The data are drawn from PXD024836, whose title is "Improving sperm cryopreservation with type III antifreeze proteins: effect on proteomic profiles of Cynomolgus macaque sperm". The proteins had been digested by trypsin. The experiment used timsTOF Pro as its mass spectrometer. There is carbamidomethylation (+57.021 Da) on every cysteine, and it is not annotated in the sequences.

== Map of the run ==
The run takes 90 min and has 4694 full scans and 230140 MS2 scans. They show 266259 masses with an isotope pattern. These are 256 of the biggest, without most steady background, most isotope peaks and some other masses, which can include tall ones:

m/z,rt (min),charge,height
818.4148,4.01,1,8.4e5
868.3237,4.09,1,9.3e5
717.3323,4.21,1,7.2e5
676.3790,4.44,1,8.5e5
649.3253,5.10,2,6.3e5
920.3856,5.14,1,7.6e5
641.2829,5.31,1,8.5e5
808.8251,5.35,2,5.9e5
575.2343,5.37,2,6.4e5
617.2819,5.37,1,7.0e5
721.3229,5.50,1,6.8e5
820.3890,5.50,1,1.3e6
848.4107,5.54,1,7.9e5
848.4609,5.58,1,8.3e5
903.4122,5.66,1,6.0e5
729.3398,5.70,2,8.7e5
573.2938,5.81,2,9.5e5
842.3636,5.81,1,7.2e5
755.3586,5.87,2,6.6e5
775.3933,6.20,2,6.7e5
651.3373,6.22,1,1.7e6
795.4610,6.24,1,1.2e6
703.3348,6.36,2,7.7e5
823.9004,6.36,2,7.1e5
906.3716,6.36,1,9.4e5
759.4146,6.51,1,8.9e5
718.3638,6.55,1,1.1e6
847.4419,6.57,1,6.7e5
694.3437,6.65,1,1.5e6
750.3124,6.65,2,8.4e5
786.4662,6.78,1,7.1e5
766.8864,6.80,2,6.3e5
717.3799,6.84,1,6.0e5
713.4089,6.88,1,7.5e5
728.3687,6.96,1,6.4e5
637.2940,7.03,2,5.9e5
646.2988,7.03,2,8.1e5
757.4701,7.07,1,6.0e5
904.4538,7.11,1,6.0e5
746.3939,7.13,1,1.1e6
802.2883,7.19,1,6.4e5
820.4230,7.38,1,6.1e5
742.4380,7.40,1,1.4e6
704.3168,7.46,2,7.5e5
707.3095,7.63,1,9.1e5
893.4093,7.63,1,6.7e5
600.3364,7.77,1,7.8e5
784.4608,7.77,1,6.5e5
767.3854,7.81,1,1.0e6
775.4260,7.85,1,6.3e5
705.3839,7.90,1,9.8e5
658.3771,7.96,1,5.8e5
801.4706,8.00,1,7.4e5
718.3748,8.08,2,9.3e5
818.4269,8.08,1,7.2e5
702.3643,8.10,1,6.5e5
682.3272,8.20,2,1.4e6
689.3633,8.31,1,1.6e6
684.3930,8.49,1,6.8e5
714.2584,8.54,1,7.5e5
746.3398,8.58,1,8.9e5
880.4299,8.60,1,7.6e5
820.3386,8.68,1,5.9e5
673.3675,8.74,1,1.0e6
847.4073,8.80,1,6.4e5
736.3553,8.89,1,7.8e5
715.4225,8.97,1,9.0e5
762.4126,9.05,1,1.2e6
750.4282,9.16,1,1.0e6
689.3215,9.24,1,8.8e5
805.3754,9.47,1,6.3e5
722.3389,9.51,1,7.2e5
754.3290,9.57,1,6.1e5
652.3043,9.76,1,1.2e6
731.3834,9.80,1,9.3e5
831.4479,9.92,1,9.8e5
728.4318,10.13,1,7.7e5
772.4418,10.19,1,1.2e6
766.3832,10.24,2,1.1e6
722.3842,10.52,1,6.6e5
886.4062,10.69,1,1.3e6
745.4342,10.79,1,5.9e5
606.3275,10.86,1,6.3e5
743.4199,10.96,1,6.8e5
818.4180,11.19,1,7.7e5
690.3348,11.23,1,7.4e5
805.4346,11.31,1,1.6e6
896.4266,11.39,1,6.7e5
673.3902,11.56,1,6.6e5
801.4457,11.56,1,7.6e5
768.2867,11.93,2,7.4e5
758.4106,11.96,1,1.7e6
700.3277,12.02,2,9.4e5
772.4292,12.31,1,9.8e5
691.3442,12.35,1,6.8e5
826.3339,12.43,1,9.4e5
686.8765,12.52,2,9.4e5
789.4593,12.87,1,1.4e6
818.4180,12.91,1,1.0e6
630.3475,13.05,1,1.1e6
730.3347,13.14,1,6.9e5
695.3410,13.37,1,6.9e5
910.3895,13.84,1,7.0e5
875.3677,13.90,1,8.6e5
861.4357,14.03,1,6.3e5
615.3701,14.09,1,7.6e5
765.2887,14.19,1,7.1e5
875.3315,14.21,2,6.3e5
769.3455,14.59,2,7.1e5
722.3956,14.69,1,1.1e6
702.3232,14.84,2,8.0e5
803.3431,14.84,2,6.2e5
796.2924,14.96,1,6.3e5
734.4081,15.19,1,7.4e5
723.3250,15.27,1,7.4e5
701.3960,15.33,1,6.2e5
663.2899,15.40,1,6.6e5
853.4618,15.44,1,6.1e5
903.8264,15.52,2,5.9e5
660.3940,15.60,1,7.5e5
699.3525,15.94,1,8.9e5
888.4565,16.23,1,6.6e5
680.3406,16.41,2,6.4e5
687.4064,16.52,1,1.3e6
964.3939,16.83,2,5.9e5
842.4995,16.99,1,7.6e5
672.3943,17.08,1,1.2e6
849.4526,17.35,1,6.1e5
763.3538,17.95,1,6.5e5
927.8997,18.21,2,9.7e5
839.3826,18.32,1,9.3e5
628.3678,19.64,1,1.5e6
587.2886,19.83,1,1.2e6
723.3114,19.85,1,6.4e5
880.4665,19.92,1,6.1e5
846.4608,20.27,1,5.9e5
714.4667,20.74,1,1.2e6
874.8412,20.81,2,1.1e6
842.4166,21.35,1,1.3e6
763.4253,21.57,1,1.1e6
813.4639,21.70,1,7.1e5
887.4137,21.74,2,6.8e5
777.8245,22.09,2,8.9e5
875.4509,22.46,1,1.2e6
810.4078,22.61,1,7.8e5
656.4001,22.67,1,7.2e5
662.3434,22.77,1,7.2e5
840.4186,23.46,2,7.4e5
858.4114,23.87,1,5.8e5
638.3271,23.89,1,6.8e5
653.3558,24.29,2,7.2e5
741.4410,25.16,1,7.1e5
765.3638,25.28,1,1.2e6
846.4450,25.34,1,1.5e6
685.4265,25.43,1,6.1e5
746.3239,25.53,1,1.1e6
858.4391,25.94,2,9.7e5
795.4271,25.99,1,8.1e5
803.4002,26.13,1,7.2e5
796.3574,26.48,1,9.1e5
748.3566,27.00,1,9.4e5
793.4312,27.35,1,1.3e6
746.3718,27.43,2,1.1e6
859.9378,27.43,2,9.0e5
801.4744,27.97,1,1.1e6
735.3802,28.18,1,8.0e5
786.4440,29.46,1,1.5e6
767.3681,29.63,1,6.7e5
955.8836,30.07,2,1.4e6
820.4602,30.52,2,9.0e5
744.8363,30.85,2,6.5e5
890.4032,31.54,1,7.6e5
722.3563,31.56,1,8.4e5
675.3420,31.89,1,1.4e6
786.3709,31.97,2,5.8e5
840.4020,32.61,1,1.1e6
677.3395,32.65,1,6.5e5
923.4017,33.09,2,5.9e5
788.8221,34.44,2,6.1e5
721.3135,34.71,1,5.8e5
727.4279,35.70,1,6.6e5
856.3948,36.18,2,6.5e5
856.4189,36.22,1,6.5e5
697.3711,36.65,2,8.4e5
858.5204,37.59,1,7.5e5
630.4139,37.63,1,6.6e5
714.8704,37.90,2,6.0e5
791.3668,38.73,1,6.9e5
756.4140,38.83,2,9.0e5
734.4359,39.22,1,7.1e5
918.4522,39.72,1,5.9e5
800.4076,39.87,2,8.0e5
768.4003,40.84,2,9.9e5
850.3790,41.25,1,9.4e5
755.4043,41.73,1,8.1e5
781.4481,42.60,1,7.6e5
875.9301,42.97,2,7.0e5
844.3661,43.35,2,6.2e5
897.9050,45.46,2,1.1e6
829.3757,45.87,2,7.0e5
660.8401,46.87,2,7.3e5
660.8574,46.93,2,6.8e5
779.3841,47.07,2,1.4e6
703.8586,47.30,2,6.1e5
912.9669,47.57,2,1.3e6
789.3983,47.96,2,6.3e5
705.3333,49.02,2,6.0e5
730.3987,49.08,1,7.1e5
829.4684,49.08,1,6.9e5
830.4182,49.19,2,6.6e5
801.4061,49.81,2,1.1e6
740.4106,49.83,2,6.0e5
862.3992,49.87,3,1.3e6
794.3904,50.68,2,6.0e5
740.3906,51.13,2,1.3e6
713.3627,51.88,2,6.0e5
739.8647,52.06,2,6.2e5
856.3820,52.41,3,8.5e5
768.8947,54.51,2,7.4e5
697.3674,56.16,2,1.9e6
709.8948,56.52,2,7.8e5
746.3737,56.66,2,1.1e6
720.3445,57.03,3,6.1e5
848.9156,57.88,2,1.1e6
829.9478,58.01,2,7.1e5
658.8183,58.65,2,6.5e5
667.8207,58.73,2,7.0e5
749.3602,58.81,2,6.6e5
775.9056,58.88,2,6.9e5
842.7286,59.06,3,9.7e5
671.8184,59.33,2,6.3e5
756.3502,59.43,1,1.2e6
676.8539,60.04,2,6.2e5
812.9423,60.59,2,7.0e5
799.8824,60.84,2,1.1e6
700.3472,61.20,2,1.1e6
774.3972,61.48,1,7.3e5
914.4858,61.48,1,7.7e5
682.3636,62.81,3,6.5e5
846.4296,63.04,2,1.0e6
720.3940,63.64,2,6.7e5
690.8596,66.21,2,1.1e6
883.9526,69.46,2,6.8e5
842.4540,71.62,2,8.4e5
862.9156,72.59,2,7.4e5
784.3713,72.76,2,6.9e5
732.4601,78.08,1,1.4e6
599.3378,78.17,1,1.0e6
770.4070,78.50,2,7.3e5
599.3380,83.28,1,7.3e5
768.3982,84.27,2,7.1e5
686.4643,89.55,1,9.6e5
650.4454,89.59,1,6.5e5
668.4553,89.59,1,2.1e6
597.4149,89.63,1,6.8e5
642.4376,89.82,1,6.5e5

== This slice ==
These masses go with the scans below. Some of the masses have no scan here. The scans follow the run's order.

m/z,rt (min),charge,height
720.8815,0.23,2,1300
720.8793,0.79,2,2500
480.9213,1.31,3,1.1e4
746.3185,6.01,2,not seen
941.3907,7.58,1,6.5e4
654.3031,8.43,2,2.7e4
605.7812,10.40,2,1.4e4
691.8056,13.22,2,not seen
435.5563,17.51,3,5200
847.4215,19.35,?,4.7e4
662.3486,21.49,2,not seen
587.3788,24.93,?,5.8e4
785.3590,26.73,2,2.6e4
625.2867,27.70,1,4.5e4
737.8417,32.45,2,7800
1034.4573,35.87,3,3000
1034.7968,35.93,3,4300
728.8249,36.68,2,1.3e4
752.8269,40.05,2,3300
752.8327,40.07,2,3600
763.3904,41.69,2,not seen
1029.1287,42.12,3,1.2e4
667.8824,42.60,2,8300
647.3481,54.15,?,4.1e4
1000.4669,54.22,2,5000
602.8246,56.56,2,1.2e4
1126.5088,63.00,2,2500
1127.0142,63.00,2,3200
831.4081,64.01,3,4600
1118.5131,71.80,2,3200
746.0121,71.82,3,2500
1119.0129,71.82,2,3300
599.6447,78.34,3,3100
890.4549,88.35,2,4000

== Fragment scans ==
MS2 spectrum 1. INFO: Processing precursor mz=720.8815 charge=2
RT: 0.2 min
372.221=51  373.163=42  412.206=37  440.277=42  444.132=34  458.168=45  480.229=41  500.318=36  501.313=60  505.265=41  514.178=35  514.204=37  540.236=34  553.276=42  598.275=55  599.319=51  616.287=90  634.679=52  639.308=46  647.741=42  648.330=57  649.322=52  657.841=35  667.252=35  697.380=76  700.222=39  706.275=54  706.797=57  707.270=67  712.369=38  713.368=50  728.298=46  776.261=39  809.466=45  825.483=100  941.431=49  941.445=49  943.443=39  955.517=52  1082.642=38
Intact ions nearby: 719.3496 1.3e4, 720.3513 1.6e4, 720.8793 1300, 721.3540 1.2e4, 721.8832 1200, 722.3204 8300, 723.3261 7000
Peptide: KDDKEPLDKPQK
Match probability: 0.90
Interpreted peaks: 825.483 = y7, 616.287 = b5, 648.330 = y11-NH3 2+, 598.275 = b5-H2O, 372.221 = y3, 599.319 = y10 2+, 941.445 = b8, 639.308 = b11-NH3 2+, 712.369 = precursor-NH3 2+, 500.318 = y4

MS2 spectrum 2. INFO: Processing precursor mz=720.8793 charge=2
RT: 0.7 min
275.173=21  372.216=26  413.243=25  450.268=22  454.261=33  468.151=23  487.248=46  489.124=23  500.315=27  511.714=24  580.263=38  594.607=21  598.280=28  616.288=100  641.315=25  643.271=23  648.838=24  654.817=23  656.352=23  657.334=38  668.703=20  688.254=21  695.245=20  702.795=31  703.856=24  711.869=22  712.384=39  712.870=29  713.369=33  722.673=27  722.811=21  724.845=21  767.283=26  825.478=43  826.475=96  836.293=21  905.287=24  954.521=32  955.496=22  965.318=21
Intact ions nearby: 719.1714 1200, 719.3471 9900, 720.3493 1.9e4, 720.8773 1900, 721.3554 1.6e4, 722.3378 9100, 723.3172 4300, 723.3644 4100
The same precursor as scan 1 and at about the same time. The peaks in common include that scan's b5, y4 and y7.
Peptide: KDDKEPLDKPQK
Match probability: 0.90
Interpreted peaks: 616.288 = b5, 487.248 = b4, 825.478 = y7, 454.261 = int PLDK, 954.521 = y8, 598.280 = b5-H2O, 500.315 = y4, 413.243 = y7 2+, 275.173 = y2

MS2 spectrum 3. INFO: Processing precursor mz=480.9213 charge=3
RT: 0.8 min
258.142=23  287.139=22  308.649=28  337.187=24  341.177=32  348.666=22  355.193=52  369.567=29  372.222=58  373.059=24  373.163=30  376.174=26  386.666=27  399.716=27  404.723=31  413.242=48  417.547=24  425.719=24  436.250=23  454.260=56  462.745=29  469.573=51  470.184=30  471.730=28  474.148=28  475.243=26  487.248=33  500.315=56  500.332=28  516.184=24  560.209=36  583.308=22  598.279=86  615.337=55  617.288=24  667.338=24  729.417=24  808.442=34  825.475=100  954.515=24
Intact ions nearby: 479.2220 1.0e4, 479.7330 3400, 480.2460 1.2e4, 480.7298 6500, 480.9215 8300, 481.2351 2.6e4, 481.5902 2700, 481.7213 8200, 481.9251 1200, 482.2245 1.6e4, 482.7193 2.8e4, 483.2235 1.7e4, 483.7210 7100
The same neutral mass as scan 2, at another charge and at about the same time. The peaks in common include that scan's b4, y4, y7, y7 2+ and y8.
Peptide: KDDKEPLDKPQK
Match probability: 0.90
Interpreted peaks: 825.475 = y7, 598.279 = b5-H2O, 372.222 = y3, 454.260 = int PLDK, 500.315 = y4, 615.337 = y5, 355.193 = y3-NH3, 413.242 = y7 2+, 808.442 = y7-NH3, 487.248 = b4, 341.177 = int DKP, 404.723 = y7-NH3 2+, 308.649 = b5 2+, 475.243 = precursor-NH3 3+, 954.515 = y8, 258.142 = y2-NH3, 348.666 = b6-NH3 2+

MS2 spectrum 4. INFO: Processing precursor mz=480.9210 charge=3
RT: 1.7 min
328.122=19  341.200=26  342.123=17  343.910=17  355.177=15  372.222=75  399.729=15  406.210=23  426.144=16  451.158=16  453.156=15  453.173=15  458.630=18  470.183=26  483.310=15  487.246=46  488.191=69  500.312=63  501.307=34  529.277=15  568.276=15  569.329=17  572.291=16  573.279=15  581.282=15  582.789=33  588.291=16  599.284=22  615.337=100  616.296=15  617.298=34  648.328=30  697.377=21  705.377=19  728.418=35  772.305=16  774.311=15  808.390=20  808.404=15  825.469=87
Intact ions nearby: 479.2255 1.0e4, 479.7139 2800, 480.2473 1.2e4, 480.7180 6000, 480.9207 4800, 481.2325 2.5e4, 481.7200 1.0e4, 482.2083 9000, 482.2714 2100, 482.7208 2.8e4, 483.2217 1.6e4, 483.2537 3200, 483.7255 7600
The same precursor as scan 3. Recurring here: scan 3's b4, y3, y4, y5 and y7.
Peptide: KDDKEPLDKPQK
Match probability: 0.99
Interpreted peaks: 615.337 = y5, 825.469 = y7, 372.222 = y3, 488.191 = int DDKE, 500.312 = y4, 487.246 = b4, 728.418 = y6, 648.328 = y11-NH3 2+, 342.123 = b3-NH3, 808.404 = b7-H2O

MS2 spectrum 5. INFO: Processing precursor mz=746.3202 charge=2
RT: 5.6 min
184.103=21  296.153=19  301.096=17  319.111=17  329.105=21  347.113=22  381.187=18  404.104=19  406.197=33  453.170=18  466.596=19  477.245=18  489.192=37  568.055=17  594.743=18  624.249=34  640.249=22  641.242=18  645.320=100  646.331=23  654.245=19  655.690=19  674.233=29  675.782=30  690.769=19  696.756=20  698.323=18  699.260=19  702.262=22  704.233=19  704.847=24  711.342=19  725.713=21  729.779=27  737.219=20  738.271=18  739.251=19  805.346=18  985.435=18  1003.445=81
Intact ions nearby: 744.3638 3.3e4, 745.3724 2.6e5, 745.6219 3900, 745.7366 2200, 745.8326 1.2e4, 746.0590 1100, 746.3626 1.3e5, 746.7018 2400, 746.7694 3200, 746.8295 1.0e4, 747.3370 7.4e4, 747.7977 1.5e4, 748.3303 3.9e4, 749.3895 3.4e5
Peptide: AASSGDPTCPAAGSSR
Match probability: 0.90
Interpreted peaks: 645.320 = y7, 1003.445 = y10, 406.197 = y4, 347.113 = int SSGD, 985.435 = y10-H2O, 805.346 = y8

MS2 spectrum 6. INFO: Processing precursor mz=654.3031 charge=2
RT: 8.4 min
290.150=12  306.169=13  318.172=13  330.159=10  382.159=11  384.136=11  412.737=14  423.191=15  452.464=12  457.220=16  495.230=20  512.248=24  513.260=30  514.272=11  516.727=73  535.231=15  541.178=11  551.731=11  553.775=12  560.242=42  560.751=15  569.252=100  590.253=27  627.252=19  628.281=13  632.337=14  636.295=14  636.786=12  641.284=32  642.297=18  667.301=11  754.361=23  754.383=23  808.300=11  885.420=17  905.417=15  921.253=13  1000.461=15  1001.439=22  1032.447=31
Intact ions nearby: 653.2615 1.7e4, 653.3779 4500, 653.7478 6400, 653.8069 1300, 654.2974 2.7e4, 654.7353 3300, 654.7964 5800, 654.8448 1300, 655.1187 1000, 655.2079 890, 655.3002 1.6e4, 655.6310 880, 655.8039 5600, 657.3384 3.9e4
Peptide: GIHDMLEHGGNK
Match probability: 0.99
Interpreted peaks: 569.252 = y10 2+, 560.242 = y10-H2O 2+, 641.284 = y6, 512.248 = y5, 754.383 = y7, 495.230 = y5-NH3, 885.420 = y8, 560.751 = y10-NH3 2+, 1000.461 = y9, 423.191 = b4, 318.172 = y3

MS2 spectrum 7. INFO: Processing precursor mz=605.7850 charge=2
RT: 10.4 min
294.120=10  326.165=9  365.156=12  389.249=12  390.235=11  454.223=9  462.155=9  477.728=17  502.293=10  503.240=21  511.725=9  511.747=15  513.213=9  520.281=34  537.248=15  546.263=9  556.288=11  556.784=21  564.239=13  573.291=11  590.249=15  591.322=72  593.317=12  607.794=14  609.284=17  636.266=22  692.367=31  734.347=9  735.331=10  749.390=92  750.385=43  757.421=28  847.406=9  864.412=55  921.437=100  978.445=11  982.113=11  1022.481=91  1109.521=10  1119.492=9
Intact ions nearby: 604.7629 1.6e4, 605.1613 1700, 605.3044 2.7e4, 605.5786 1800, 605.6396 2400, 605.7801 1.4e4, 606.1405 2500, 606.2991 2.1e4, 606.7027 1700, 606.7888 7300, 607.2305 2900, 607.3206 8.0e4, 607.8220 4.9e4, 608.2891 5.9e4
Peptide: TSTGDGTAMITR
Match probability: 0.99
Interpreted peaks: 921.437 = y9, 749.390 = y7, 1022.481 = y10, 591.322 = y5, 864.412 = y8, 520.281 = y4, 692.367 = y6, 503.240 = y10-NH3 2+, 511.747 = y10 2+, 389.249 = y3, 1109.521 = y11, 546.263 = y11-H2O 2+, 847.406 = y8-NH3

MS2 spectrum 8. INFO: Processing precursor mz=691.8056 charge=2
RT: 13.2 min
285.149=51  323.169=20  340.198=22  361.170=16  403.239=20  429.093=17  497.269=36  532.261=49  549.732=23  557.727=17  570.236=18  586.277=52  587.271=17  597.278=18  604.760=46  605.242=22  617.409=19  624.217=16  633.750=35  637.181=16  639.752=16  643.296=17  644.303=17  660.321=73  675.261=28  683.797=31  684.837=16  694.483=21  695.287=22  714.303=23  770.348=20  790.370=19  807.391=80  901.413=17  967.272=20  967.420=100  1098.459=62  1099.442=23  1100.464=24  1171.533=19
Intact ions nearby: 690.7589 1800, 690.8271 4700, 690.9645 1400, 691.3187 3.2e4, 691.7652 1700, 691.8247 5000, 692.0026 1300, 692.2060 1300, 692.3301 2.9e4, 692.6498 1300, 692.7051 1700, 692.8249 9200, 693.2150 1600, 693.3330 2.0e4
Peptide: VGQMCFQEGQAK
Match probability: 0.90
Interpreted peaks: 967.420 = y8, 807.391 = y7, 660.321 = y6, 1098.459 = y9, 285.149 = b3, 532.261 = y5, 604.760 = y10-H2O 2+, 549.732 = y9 2+, 605.242 = y10-NH3 2+, 790.370 = y7-NH3, 643.296 = y6-NH3

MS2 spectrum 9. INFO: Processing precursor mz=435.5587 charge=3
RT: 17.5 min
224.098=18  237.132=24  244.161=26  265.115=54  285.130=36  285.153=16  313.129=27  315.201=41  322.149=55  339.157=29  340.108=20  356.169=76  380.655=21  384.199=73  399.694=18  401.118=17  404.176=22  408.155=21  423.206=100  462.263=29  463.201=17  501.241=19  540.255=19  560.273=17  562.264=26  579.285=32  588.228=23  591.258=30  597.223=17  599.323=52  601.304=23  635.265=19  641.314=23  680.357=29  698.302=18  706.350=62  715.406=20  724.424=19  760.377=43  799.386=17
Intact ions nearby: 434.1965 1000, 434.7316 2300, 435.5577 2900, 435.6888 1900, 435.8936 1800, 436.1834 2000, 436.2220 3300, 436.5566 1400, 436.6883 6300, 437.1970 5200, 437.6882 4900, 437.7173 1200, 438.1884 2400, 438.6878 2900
Peptide: KEYWVHFAPK
Match probability: 0.50
Next best: none of these - 0.50
Interpreted peaks: 706.350 = b5, 599.323 = y5, 315.201 = y3, 462.263 = y4, 244.161 = y2, 404.176 = b3-NH3

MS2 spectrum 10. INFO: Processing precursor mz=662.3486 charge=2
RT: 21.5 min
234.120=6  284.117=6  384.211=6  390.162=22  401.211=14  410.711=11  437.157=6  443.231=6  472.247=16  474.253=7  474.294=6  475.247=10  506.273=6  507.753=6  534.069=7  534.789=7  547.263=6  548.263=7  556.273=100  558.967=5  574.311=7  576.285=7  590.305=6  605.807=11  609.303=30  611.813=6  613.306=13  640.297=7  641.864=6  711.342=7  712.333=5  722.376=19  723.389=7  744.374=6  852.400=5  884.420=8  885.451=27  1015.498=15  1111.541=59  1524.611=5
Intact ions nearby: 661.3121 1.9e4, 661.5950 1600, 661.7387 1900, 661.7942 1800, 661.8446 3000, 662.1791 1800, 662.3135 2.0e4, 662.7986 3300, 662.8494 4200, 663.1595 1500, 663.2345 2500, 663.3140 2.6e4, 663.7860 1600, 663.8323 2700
Peptide: LVPEYIHAPER
Match probability: 0.99
Interpreted peaks: 556.273 = y9 2+, 1111.541 = y9, 609.303 = y5, 885.451 = y7, 390.162 = int PEY, 722.376 = y6, 472.247 = y4, 401.211 = y3, 605.807 = y10 2+, 711.342 = int PEYIHA, 547.263 = y9-H2O 2+, 443.231 = y7 2+, 507.753 = y8 2+

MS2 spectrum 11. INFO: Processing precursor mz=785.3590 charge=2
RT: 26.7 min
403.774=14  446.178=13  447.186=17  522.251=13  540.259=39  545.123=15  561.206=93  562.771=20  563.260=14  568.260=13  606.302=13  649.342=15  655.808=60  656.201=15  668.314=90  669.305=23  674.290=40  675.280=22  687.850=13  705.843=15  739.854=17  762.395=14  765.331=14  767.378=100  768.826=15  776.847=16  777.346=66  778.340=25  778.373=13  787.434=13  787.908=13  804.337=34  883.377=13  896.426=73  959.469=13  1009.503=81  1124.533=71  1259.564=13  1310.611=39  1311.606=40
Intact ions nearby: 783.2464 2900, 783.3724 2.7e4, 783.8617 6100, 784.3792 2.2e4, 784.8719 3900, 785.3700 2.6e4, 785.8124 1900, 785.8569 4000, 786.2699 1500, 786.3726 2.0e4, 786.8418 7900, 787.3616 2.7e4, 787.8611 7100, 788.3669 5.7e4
Peptide: CVWDIEVQNNHR
Match probability: 0.99
Interpreted peaks: 767.378 = y6, 561.206 = b4, 668.314 = y5, 1009.503 = y8, 896.426 = y7, 1124.533 = y9, 655.808 = y10 2+, 674.290 = b5, 1311.606 = y10 M+1, 540.259 = y4, 1310.611 = y10, 562.771 = y9 2+, 776.847 = precursor-NH3 2+, 446.178 = b3, 522.251 = y4-H2O

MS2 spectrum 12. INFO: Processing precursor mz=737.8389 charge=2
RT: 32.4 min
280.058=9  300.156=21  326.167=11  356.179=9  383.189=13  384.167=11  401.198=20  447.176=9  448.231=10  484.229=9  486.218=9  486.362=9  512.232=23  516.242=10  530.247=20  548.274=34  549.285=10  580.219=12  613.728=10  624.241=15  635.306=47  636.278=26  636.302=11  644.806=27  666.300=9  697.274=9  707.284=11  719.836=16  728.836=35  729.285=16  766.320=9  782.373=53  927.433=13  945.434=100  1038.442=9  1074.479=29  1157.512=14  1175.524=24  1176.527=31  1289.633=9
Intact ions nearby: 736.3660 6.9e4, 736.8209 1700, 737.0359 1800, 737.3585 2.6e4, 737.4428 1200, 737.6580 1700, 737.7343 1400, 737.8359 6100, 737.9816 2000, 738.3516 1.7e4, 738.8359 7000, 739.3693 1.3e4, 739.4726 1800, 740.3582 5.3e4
Peptide: ADLTEYFSTHYK
Match probability: 0.99
Interpreted peaks: 945.434 = y7, 782.373 = y6, 635.306 = y5, 728.836 = precursor-H2O 2+, 548.274 = y4, 1176.527 = y9 M+1, 1074.479 = y8, 644.806 = y10 2+, 1175.524 = y9, 512.232 = b5-H2O, 401.198 = b4, 1157.512 = y9-H2O, 383.189 = b4-H2O, 927.433 = y7-H2O

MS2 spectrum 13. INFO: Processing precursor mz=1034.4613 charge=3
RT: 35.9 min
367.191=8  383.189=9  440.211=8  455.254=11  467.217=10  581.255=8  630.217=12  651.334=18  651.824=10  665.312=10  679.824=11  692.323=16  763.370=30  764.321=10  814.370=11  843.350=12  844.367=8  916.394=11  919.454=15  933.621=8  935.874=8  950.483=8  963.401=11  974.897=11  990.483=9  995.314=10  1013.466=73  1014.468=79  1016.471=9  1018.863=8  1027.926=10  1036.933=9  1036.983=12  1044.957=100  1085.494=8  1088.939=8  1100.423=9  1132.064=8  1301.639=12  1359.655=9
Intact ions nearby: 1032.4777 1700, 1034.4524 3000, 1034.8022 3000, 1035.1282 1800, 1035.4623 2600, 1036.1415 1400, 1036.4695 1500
Peptide: AQPSM(+15.99)PSQAVPCQEDTGPVDAGVASGQSWK
Match probability: 0.60
Next best: none of these - 0.40
Interpreted peaks: 1044.957 = y20 2+, 1014.468 = b10 M+1, 1013.466 = b10, 763.370 = y7, 651.334 = y13 2+, 692.323 = y6, 919.454 = y9, 843.350 = b8, 1301.639 = y13, 630.217 = int PCQED, 679.824 = y14 2+, 990.483 = y10, 383.189 = int PVDA, 1085.494 = y21-H2O 2+, 440.211 = int PVDAG

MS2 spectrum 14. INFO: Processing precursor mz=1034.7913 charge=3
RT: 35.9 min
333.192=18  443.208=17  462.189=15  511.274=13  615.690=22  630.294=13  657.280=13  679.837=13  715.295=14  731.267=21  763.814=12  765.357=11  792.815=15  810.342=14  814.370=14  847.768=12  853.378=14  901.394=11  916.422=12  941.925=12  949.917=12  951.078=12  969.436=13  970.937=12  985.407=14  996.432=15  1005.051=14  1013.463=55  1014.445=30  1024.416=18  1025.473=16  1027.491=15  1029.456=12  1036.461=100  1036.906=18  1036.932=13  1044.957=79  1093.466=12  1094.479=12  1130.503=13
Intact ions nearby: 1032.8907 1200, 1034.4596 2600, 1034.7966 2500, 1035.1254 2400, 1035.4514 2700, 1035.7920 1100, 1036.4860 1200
Peptide: AQPSM(+15.99)PSQAVPCQEDTGPVDAGVASGQSWK at M+1
Match probability: 0.55
Next best: none of these - 0.45
Interpreted peaks: 1036.461 = y20-NH3 2+, 1044.957 = y20 2+, 1013.463 = b10, 333.192 = y2, 996.432 = y19 2+, 715.295 = b7, 679.837 = y14 2+, 1094.479 = y21 2+, 916.422 = y18 2+

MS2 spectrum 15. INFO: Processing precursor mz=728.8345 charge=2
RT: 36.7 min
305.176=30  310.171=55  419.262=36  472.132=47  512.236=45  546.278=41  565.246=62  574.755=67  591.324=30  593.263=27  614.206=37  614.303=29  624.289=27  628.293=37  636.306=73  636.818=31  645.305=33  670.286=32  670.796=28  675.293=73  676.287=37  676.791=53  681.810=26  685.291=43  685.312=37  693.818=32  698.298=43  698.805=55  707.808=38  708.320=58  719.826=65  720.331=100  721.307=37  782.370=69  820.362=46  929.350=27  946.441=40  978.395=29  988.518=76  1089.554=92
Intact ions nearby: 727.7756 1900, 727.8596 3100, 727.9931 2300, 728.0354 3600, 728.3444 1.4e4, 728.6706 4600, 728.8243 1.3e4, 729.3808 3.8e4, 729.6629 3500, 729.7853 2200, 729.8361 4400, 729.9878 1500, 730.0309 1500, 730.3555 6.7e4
Peptide: no confident match

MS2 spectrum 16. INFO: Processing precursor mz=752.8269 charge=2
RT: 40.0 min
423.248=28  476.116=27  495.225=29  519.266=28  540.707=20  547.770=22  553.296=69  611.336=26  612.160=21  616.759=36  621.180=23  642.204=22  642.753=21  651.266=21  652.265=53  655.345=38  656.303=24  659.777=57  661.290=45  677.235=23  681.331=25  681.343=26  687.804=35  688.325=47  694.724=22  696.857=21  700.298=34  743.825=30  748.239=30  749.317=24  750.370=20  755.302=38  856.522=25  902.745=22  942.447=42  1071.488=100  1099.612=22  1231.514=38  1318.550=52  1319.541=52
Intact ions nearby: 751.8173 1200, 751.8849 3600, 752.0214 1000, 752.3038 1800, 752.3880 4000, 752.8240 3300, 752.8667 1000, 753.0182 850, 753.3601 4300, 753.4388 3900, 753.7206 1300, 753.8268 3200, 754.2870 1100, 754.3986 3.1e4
Peptide: SVSCENFEEYLK
Match probability: 0.90
Interpreted peaks: 1071.488 = y8, 659.777 = y10 2+, 1318.550 = y10, 942.447 = y7, 1231.514 = y9, 743.825 = precursor-H2O 2+, 681.343 = y5, 651.266 = y10-NH3 2+

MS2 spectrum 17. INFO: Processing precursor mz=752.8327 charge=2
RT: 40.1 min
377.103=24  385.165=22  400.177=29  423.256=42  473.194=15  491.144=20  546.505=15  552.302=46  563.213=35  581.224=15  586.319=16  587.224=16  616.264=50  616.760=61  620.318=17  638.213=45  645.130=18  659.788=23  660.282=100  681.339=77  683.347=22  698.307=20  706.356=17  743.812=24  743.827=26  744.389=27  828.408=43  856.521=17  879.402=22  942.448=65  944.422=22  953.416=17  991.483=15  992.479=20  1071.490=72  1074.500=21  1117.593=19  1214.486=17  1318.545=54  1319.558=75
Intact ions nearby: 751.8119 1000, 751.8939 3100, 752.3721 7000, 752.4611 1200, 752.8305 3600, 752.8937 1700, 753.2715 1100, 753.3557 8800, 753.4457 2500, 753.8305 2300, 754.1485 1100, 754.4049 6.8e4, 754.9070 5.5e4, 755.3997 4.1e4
Same precursor as scan 16 and at about the same time. The peaks in common include that scan's y5, y7, y8, y10 and y10 2+.
Peptide: SVSCENFEEYLK
Match probability: 0.99
Interpreted peaks: 681.339 = y5, 1319.558 = y10 M+1, 1071.490 = y8, 942.448 = y7, 616.760 = y9 2+ M+1, 1318.545 = y10, 616.264 = y9 2+, 552.302 = y4, 828.408 = y6, 423.256 = y3, 563.213 = b5, 743.827 = precursor-H2O 2+, 659.788 = y10 2+, 1214.486 = y9-NH3

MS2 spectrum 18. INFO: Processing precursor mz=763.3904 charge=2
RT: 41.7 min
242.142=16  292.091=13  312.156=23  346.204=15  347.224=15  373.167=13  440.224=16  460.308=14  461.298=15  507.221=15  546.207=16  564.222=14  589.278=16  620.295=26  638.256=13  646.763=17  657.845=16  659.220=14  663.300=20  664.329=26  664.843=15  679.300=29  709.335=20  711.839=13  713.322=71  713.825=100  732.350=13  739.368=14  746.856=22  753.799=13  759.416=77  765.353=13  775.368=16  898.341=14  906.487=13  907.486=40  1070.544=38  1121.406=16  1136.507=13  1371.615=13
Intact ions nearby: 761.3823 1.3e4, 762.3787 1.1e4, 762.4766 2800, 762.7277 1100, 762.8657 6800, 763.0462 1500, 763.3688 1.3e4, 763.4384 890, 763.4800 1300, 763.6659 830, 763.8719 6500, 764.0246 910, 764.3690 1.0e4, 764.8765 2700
Peptide: LQSQYFPDSITVK
Match probability: 0.90
Interpreted peaks: 759.416 = y7, 620.295 = b5, 347.224 = y3, 460.308 = y4, 906.487 = y8

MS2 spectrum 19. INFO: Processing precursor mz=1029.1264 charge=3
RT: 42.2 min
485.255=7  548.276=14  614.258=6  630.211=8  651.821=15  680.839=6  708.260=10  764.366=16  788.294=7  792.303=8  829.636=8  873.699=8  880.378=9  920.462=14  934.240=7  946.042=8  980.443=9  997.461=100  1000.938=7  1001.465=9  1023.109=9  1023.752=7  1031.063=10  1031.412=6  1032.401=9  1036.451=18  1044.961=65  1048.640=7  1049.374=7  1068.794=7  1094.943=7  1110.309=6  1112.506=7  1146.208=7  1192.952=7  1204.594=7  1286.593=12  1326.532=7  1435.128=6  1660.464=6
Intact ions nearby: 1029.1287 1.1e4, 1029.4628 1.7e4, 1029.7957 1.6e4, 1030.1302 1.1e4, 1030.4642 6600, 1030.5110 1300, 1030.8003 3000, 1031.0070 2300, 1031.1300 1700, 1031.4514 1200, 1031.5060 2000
Peptide: AQPSMPSQAVPCQEDTGPVDAGVASGQSWK
Match probability: 0.60
Next best: none of these - 0.40
Interpreted peaks: 997.461 = b10, 1044.961 = y20 2+, 1036.451 = y20-NH3 2+, 548.276 = y4, 980.443 = b10-NH3, 1204.594 = y12, 1435.128 = y28-NH3 2+

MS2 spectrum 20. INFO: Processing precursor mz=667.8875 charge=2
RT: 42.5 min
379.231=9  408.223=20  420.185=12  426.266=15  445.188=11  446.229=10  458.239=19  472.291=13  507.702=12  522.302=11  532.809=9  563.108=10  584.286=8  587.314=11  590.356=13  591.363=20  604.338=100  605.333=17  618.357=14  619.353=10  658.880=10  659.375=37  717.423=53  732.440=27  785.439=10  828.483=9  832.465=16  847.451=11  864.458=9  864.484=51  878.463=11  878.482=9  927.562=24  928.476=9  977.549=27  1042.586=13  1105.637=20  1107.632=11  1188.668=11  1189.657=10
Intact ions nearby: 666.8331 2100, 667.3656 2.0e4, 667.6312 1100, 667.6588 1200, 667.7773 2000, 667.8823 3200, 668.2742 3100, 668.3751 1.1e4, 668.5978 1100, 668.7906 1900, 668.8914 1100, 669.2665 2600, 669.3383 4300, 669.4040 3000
Peptide: KTQIFLPVNFK
Match probability: 0.99
Interpreted peaks: 604.338 = y5, 717.423 = y6, 864.484 = y7, 659.375 = precursor-NH3 2+, 927.562 = b8, 408.223 = y3, 1105.637 = y9, 458.239 = int PVNF, 618.357 = b5, 847.451 = y7-NH3, 1188.668 = b10, 587.314 = y5-NH3, 1189.657 = y10-NH3, 658.880 = precursor-H2O 2+, 828.483 = b7

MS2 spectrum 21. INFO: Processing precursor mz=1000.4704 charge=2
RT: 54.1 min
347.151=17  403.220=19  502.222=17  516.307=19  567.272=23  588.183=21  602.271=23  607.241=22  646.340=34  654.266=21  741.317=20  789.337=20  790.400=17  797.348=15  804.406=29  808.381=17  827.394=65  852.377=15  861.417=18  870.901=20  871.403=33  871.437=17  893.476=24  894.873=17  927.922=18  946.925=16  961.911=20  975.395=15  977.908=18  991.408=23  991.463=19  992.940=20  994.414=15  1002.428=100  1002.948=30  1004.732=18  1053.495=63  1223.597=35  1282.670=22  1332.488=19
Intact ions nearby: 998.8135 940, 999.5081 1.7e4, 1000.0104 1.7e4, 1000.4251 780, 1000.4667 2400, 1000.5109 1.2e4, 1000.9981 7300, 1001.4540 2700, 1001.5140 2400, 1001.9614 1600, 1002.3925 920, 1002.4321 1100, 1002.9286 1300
Peptide: TSASPGEFAVCFTELQQK
Match probability: 0.90
Interpreted peaks: 827.394 = y14 2+, 1053.495 = y8, 1223.597 = y10, 871.403 = y15 2+ M+1, 893.476 = y7, 870.901 = y15 2+, 403.220 = y3, 516.307 = y4, 991.463 = precursor-H2O 2+, 347.151 = b4, 502.222 = int PGEFA

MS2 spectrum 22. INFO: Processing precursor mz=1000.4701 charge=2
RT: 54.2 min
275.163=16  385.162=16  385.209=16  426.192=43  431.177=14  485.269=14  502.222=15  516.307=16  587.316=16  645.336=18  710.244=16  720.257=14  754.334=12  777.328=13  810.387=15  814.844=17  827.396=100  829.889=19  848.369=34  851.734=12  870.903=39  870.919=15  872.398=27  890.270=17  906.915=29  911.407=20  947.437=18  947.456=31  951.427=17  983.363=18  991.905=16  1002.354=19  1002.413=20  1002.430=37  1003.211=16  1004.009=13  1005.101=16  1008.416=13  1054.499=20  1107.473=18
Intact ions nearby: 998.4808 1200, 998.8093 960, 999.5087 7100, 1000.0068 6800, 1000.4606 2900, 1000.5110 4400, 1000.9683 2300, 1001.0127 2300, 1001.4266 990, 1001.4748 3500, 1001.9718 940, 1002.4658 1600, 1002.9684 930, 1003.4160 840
The same precursor as scan 21 and at about the same time. The peaks in common include that scan's y4, y14 2+ and y15 2+.
Peptide: TSASPGEFAVCFTELQQK
Match probability: 0.90
Interpreted peaks: 827.396 = y14 2+, 426.192 = b5-H2O, 848.369 = b9, 947.456 = b10, 1107.473 = b11, 516.307 = y4, 870.919 = y15 2+, 777.328 = b8

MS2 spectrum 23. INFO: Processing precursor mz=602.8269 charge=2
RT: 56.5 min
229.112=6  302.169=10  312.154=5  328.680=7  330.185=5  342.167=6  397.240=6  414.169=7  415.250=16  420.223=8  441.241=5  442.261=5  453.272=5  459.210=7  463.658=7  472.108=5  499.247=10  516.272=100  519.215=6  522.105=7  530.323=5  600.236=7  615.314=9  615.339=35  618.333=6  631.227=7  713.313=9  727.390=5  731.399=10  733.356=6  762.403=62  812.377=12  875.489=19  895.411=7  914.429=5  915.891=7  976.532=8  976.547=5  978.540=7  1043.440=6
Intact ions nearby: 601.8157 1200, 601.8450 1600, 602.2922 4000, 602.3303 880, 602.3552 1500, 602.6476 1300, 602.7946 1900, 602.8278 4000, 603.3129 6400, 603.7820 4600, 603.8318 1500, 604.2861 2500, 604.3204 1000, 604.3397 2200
Peptide: LDTIFVPNTGK
Match probability: 0.99
Interpreted peaks: 516.272 = y5, 762.403 = y7, 615.339 = y6, 875.489 = y8, 302.169 = a3, 499.247 = y5-NH3, 976.532 = y9, 312.154 = b3-H2O

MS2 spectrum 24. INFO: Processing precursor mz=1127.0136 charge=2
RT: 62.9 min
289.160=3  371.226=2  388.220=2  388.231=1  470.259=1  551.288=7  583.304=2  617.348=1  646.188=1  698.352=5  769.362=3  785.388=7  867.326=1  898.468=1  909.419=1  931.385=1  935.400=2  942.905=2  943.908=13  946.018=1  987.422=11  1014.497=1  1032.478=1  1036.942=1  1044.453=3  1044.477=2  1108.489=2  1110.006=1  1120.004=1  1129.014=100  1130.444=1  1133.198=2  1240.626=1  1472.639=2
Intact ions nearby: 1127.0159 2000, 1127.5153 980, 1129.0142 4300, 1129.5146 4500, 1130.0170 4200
Peptide: EWQFEM(+15.99)QPWQTQDLLEK at M+1
Match probability: 0.60
Next best: none of these - 0.40
Interpreted peaks: 371.226 = y3-H2O, 617.348 = y5, 867.326 = b6, 1240.626 = y10-NH3

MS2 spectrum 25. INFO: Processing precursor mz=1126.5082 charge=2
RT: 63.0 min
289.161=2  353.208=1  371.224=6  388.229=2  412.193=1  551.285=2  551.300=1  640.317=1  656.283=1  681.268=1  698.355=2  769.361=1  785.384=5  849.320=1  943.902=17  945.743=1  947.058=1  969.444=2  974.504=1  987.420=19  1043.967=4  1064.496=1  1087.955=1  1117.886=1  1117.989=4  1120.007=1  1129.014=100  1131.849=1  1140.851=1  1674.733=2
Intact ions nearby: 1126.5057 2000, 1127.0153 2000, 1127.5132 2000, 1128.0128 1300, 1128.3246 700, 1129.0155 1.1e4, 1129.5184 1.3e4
Peptide: EWQFEM(+15.99)QPWQTQDLLEK
Match probability: 0.60
Next best: none of these - 0.40
Interpreted peaks: 371.224 = y3-H2O, 1117.989 = precursor-NH3 2+, 849.320 = b6-H2O, 974.504 = y8

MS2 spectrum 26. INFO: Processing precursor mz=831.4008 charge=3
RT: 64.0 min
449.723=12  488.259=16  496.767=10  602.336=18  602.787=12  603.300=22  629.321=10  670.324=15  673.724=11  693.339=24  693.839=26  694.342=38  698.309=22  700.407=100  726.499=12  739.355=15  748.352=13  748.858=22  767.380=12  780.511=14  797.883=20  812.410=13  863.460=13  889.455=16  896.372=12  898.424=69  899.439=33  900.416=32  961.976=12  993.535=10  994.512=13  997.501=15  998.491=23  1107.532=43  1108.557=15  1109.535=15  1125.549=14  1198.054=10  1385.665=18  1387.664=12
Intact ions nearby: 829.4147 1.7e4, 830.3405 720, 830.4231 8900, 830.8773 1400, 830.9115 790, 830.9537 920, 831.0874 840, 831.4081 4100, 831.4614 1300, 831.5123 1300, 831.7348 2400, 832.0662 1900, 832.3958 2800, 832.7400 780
Peptide: RFPSIVYEDPYQVSLQYMEK
Match probability: 0.90
Interpreted peaks: 700.407 = b6, 898.424 = y7, 1107.532 = b9, 694.342 = y11 2+ M+2, 693.839 = y11 2+ M+1, 693.339 = y11 2+, 748.858 = b12 2+ M+1, 698.309 = y5, 797.883 = b13 2+, 1385.665 = y11, 488.259 = b4, 739.355 = b12-H2O 2+, 997.501 = y8, 1125.549 = y9, 748.352 = b12 2+, 863.460 = b7, 961.976 = b16 2+, 602.787 = b10 2+, 449.723 = y7 2+, 496.767 = b8 2+

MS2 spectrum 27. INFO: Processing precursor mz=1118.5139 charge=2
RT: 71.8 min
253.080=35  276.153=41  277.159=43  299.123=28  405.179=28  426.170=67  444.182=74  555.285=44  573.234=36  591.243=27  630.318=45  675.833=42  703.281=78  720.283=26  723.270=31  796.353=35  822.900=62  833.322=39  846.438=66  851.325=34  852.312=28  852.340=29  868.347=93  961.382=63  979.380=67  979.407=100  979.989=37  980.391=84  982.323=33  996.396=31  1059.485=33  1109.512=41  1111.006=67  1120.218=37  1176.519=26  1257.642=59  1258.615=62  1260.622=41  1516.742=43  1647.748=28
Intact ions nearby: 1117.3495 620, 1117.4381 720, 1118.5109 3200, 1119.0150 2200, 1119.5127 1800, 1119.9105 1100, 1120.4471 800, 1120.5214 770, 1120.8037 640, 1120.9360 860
Peptide: EWQFEMQPWQTQDLLEK
Match probability: 0.90
Interpreted peaks: 979.407 = b7, 703.281 = b5-NH3, 444.182 = b3, 426.170 = b3-H2O, 846.438 = y7, 961.382 = b7-H2O, 1257.642 = y10, 1516.742 = y12, 276.153 = y2, 1109.512 = precursor-H2O 2+, 833.322 = b6-H2O, 573.234 = b4-H2O, 851.325 = b6, 591.243 = b4, 720.283 = b5

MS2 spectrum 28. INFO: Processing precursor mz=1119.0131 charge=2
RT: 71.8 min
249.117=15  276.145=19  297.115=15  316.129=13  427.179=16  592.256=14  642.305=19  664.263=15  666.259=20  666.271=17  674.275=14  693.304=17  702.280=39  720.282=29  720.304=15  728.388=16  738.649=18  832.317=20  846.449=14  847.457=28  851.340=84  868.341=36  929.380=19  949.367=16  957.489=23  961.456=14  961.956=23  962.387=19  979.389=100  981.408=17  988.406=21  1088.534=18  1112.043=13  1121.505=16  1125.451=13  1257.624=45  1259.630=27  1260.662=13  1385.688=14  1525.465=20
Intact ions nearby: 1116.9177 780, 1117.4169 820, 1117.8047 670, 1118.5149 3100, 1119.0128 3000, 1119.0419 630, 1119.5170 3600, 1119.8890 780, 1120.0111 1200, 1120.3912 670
Peptide: EWQFEMQPWQTQDLLEK at M+1
Match probability: 0.45
Next best: none of these - 0.55
Interpreted peaks: 979.389 = b7, 851.340 = b6, 1257.624 = y10, 702.280 = b5-H2O, 847.457 = y7 M+1, 957.489 = y8-NH3, 962.387 = b7-NH3, 728.388 = y6-NH3, 720.304 = b5, 846.449 = y7, 1385.688 = y11, 316.129 = b2

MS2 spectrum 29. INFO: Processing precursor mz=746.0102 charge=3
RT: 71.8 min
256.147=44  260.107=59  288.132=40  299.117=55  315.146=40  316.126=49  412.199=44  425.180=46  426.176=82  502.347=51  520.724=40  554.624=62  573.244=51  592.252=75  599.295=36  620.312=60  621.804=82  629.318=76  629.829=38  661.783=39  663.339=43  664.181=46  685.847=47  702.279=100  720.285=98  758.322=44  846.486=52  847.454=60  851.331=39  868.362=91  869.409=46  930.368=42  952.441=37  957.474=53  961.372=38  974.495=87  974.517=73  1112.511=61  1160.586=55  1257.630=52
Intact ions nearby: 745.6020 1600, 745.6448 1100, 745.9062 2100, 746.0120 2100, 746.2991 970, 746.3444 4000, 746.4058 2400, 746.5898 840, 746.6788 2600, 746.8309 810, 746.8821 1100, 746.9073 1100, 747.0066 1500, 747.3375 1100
Same neutral mass as scan 27, at another charge and at about the same time. Recurring here: that scan's b5, b6 and y10.
Peptide: EWQFEMQPWQTQDLLEK
Match probability: 0.90
Interpreted peaks: 702.279 = b5-H2O, 720.285 = b5, 426.176 = b3-H2O, 629.318 = y10 2+, 974.517 = y8, 620.312 = y10-H2O 2+, 1160.586 = y9, 957.474 = y8-NH3, 1257.630 = y10, 573.244 = b4-H2O, 316.126 = b2, 288.132 = a2, 851.331 = b6, 961.372 = b7-H2O, 952.441 = y15-NH3 2+

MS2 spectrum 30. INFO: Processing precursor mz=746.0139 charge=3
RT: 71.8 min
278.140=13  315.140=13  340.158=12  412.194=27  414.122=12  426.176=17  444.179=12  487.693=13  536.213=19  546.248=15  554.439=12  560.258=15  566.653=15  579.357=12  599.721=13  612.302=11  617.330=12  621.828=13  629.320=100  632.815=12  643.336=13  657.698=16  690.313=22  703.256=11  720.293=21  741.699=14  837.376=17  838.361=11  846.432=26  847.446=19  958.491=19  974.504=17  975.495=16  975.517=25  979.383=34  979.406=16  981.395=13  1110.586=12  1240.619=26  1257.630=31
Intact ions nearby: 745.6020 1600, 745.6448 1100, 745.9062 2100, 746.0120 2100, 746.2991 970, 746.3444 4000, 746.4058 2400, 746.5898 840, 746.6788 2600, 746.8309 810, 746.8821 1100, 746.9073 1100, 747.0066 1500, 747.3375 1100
The same neutral mass as scan 27, at another charge and at about the same time. Recurring here: that scan's b3, b5 and y10.
Peptide: EWQFEMQPWQTQDLLEK
Match probability: 0.60
Next best: none of these - 0.40
Interpreted peaks: 629.320 = y10 2+, 979.383 = b7, 1257.630 = y10, 412.194 = int QPW, 1240.619 = y10-NH3, 720.293 = b5, 536.213 = int QFEM, 426.176 = b3-H2O, 974.504 = y8, 444.179 = b3, 703.256 = b5-NH3

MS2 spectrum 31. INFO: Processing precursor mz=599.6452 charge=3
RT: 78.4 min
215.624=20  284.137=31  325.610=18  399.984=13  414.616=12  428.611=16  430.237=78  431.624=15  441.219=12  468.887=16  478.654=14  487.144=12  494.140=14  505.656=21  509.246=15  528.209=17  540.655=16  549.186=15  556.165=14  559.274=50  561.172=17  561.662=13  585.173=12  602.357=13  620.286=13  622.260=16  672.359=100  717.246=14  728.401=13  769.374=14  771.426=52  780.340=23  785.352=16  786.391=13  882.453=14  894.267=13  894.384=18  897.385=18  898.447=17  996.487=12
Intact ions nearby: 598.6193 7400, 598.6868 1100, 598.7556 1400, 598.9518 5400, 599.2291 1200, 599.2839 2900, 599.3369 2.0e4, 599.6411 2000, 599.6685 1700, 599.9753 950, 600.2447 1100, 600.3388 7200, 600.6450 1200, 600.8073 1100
Peptide: QPPWEFLQVLEPGTR
Match probability: 0.99
Interpreted peaks: 672.359 = y6, 430.237 = y4, 771.426 = y7, 559.274 = y5, 284.137 = int PW, 215.624 = y4 2+, 898.447 = b7, 785.352 = b6, 509.246 = b4, 882.453 = y8-NH3

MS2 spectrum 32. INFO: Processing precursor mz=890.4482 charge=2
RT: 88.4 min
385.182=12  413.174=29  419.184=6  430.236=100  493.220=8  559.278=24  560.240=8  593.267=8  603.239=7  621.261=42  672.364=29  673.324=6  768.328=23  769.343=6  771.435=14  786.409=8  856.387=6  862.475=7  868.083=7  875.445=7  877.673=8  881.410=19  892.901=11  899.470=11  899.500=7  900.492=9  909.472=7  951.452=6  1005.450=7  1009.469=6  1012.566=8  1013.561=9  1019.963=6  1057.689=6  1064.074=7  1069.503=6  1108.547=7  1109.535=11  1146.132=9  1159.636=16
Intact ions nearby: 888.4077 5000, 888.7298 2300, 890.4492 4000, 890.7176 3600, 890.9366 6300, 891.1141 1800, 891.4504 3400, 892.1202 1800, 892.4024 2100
Against scan 31, the neutral mass is about 17.03 Da lighter. Recurring here: that scan's y4, y5, y6 and y7. Shifted by that mass: scan 31's b6 to 768.328, b7 to 881.410.
Peptide: (-17.03)-QPPWEFLQVLEPGTR
Match probability: 0.99
Interpreted peaks: 430.236 = y4, 621.261 = b5, 672.364 = y6, 559.278 = y5, 768.328 = b6, 881.410 = b7, 1159.636 = y10, 771.435 = y7, 1013.561 = y9 M+1, 786.409 = y13 2+, 593.267 = a5, 1012.566 = y9, 1108.547 = b9, 1009.469 = b8, 673.324 = int PWEFL

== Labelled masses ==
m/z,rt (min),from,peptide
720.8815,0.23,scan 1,KDDKEPLDKPQK
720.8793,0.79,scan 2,KDDKEPLDKPQK
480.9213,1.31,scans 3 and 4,KDDKEPLDKPQK
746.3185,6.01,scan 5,AASSGDPTCPAAGSSR
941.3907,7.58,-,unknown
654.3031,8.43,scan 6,GIHDMLEHGGNK
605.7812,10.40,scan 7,TSTGDGTAMITR
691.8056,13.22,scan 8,VGQMCFQEGQAK
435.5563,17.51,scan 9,KEYWVHFAPK (only a guess)
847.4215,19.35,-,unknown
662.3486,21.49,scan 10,LVPEYIHAPER
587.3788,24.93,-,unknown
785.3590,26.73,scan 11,CVWDIEVQNNHR
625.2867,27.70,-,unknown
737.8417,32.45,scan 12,ADLTEYFSTHYK
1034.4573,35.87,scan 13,AQPSM(+15.99)PSQAVPCQEDTGPVDAGVASGQSWK (uncertain)
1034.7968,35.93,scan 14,AQPSM(+15.99)PSQAVPCQEDTGPVDAGVASGQSWK at M+1 (uncertain)
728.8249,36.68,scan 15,unknown
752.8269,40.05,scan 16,SVSCENFEEYLK
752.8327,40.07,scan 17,SVSCENFEEYLK
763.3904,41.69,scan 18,LQSQYFPDSITVK
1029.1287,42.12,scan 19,AQPSMPSQAVPCQEDTGPVDAGVASGQSWK (uncertain)
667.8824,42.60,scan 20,KTQIFLPVNFK
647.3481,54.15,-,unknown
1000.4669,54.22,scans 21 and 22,TSASPGEFAVCFTELQQK
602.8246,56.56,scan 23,LDTIFVPNTGK
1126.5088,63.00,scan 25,EWQFEM(+15.99)QPWQTQDLLEK (uncertain)
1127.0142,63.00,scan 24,EWQFEM(+15.99)QPWQTQDLLEK at M+1 (uncertain)
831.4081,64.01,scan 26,RFPSIVYEDPYQVSLQYMEK
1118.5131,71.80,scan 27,EWQFEMQPWQTQDLLEK
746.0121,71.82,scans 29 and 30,EWQFEMQPWQTQDLLEK
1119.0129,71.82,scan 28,EWQFEMQPWQTQDLLEK at M+1 (only a guess)
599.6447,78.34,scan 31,QPPWEFLQVLEPGTR
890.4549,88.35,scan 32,(-17.03)-QPPWEFLQVLEPGTR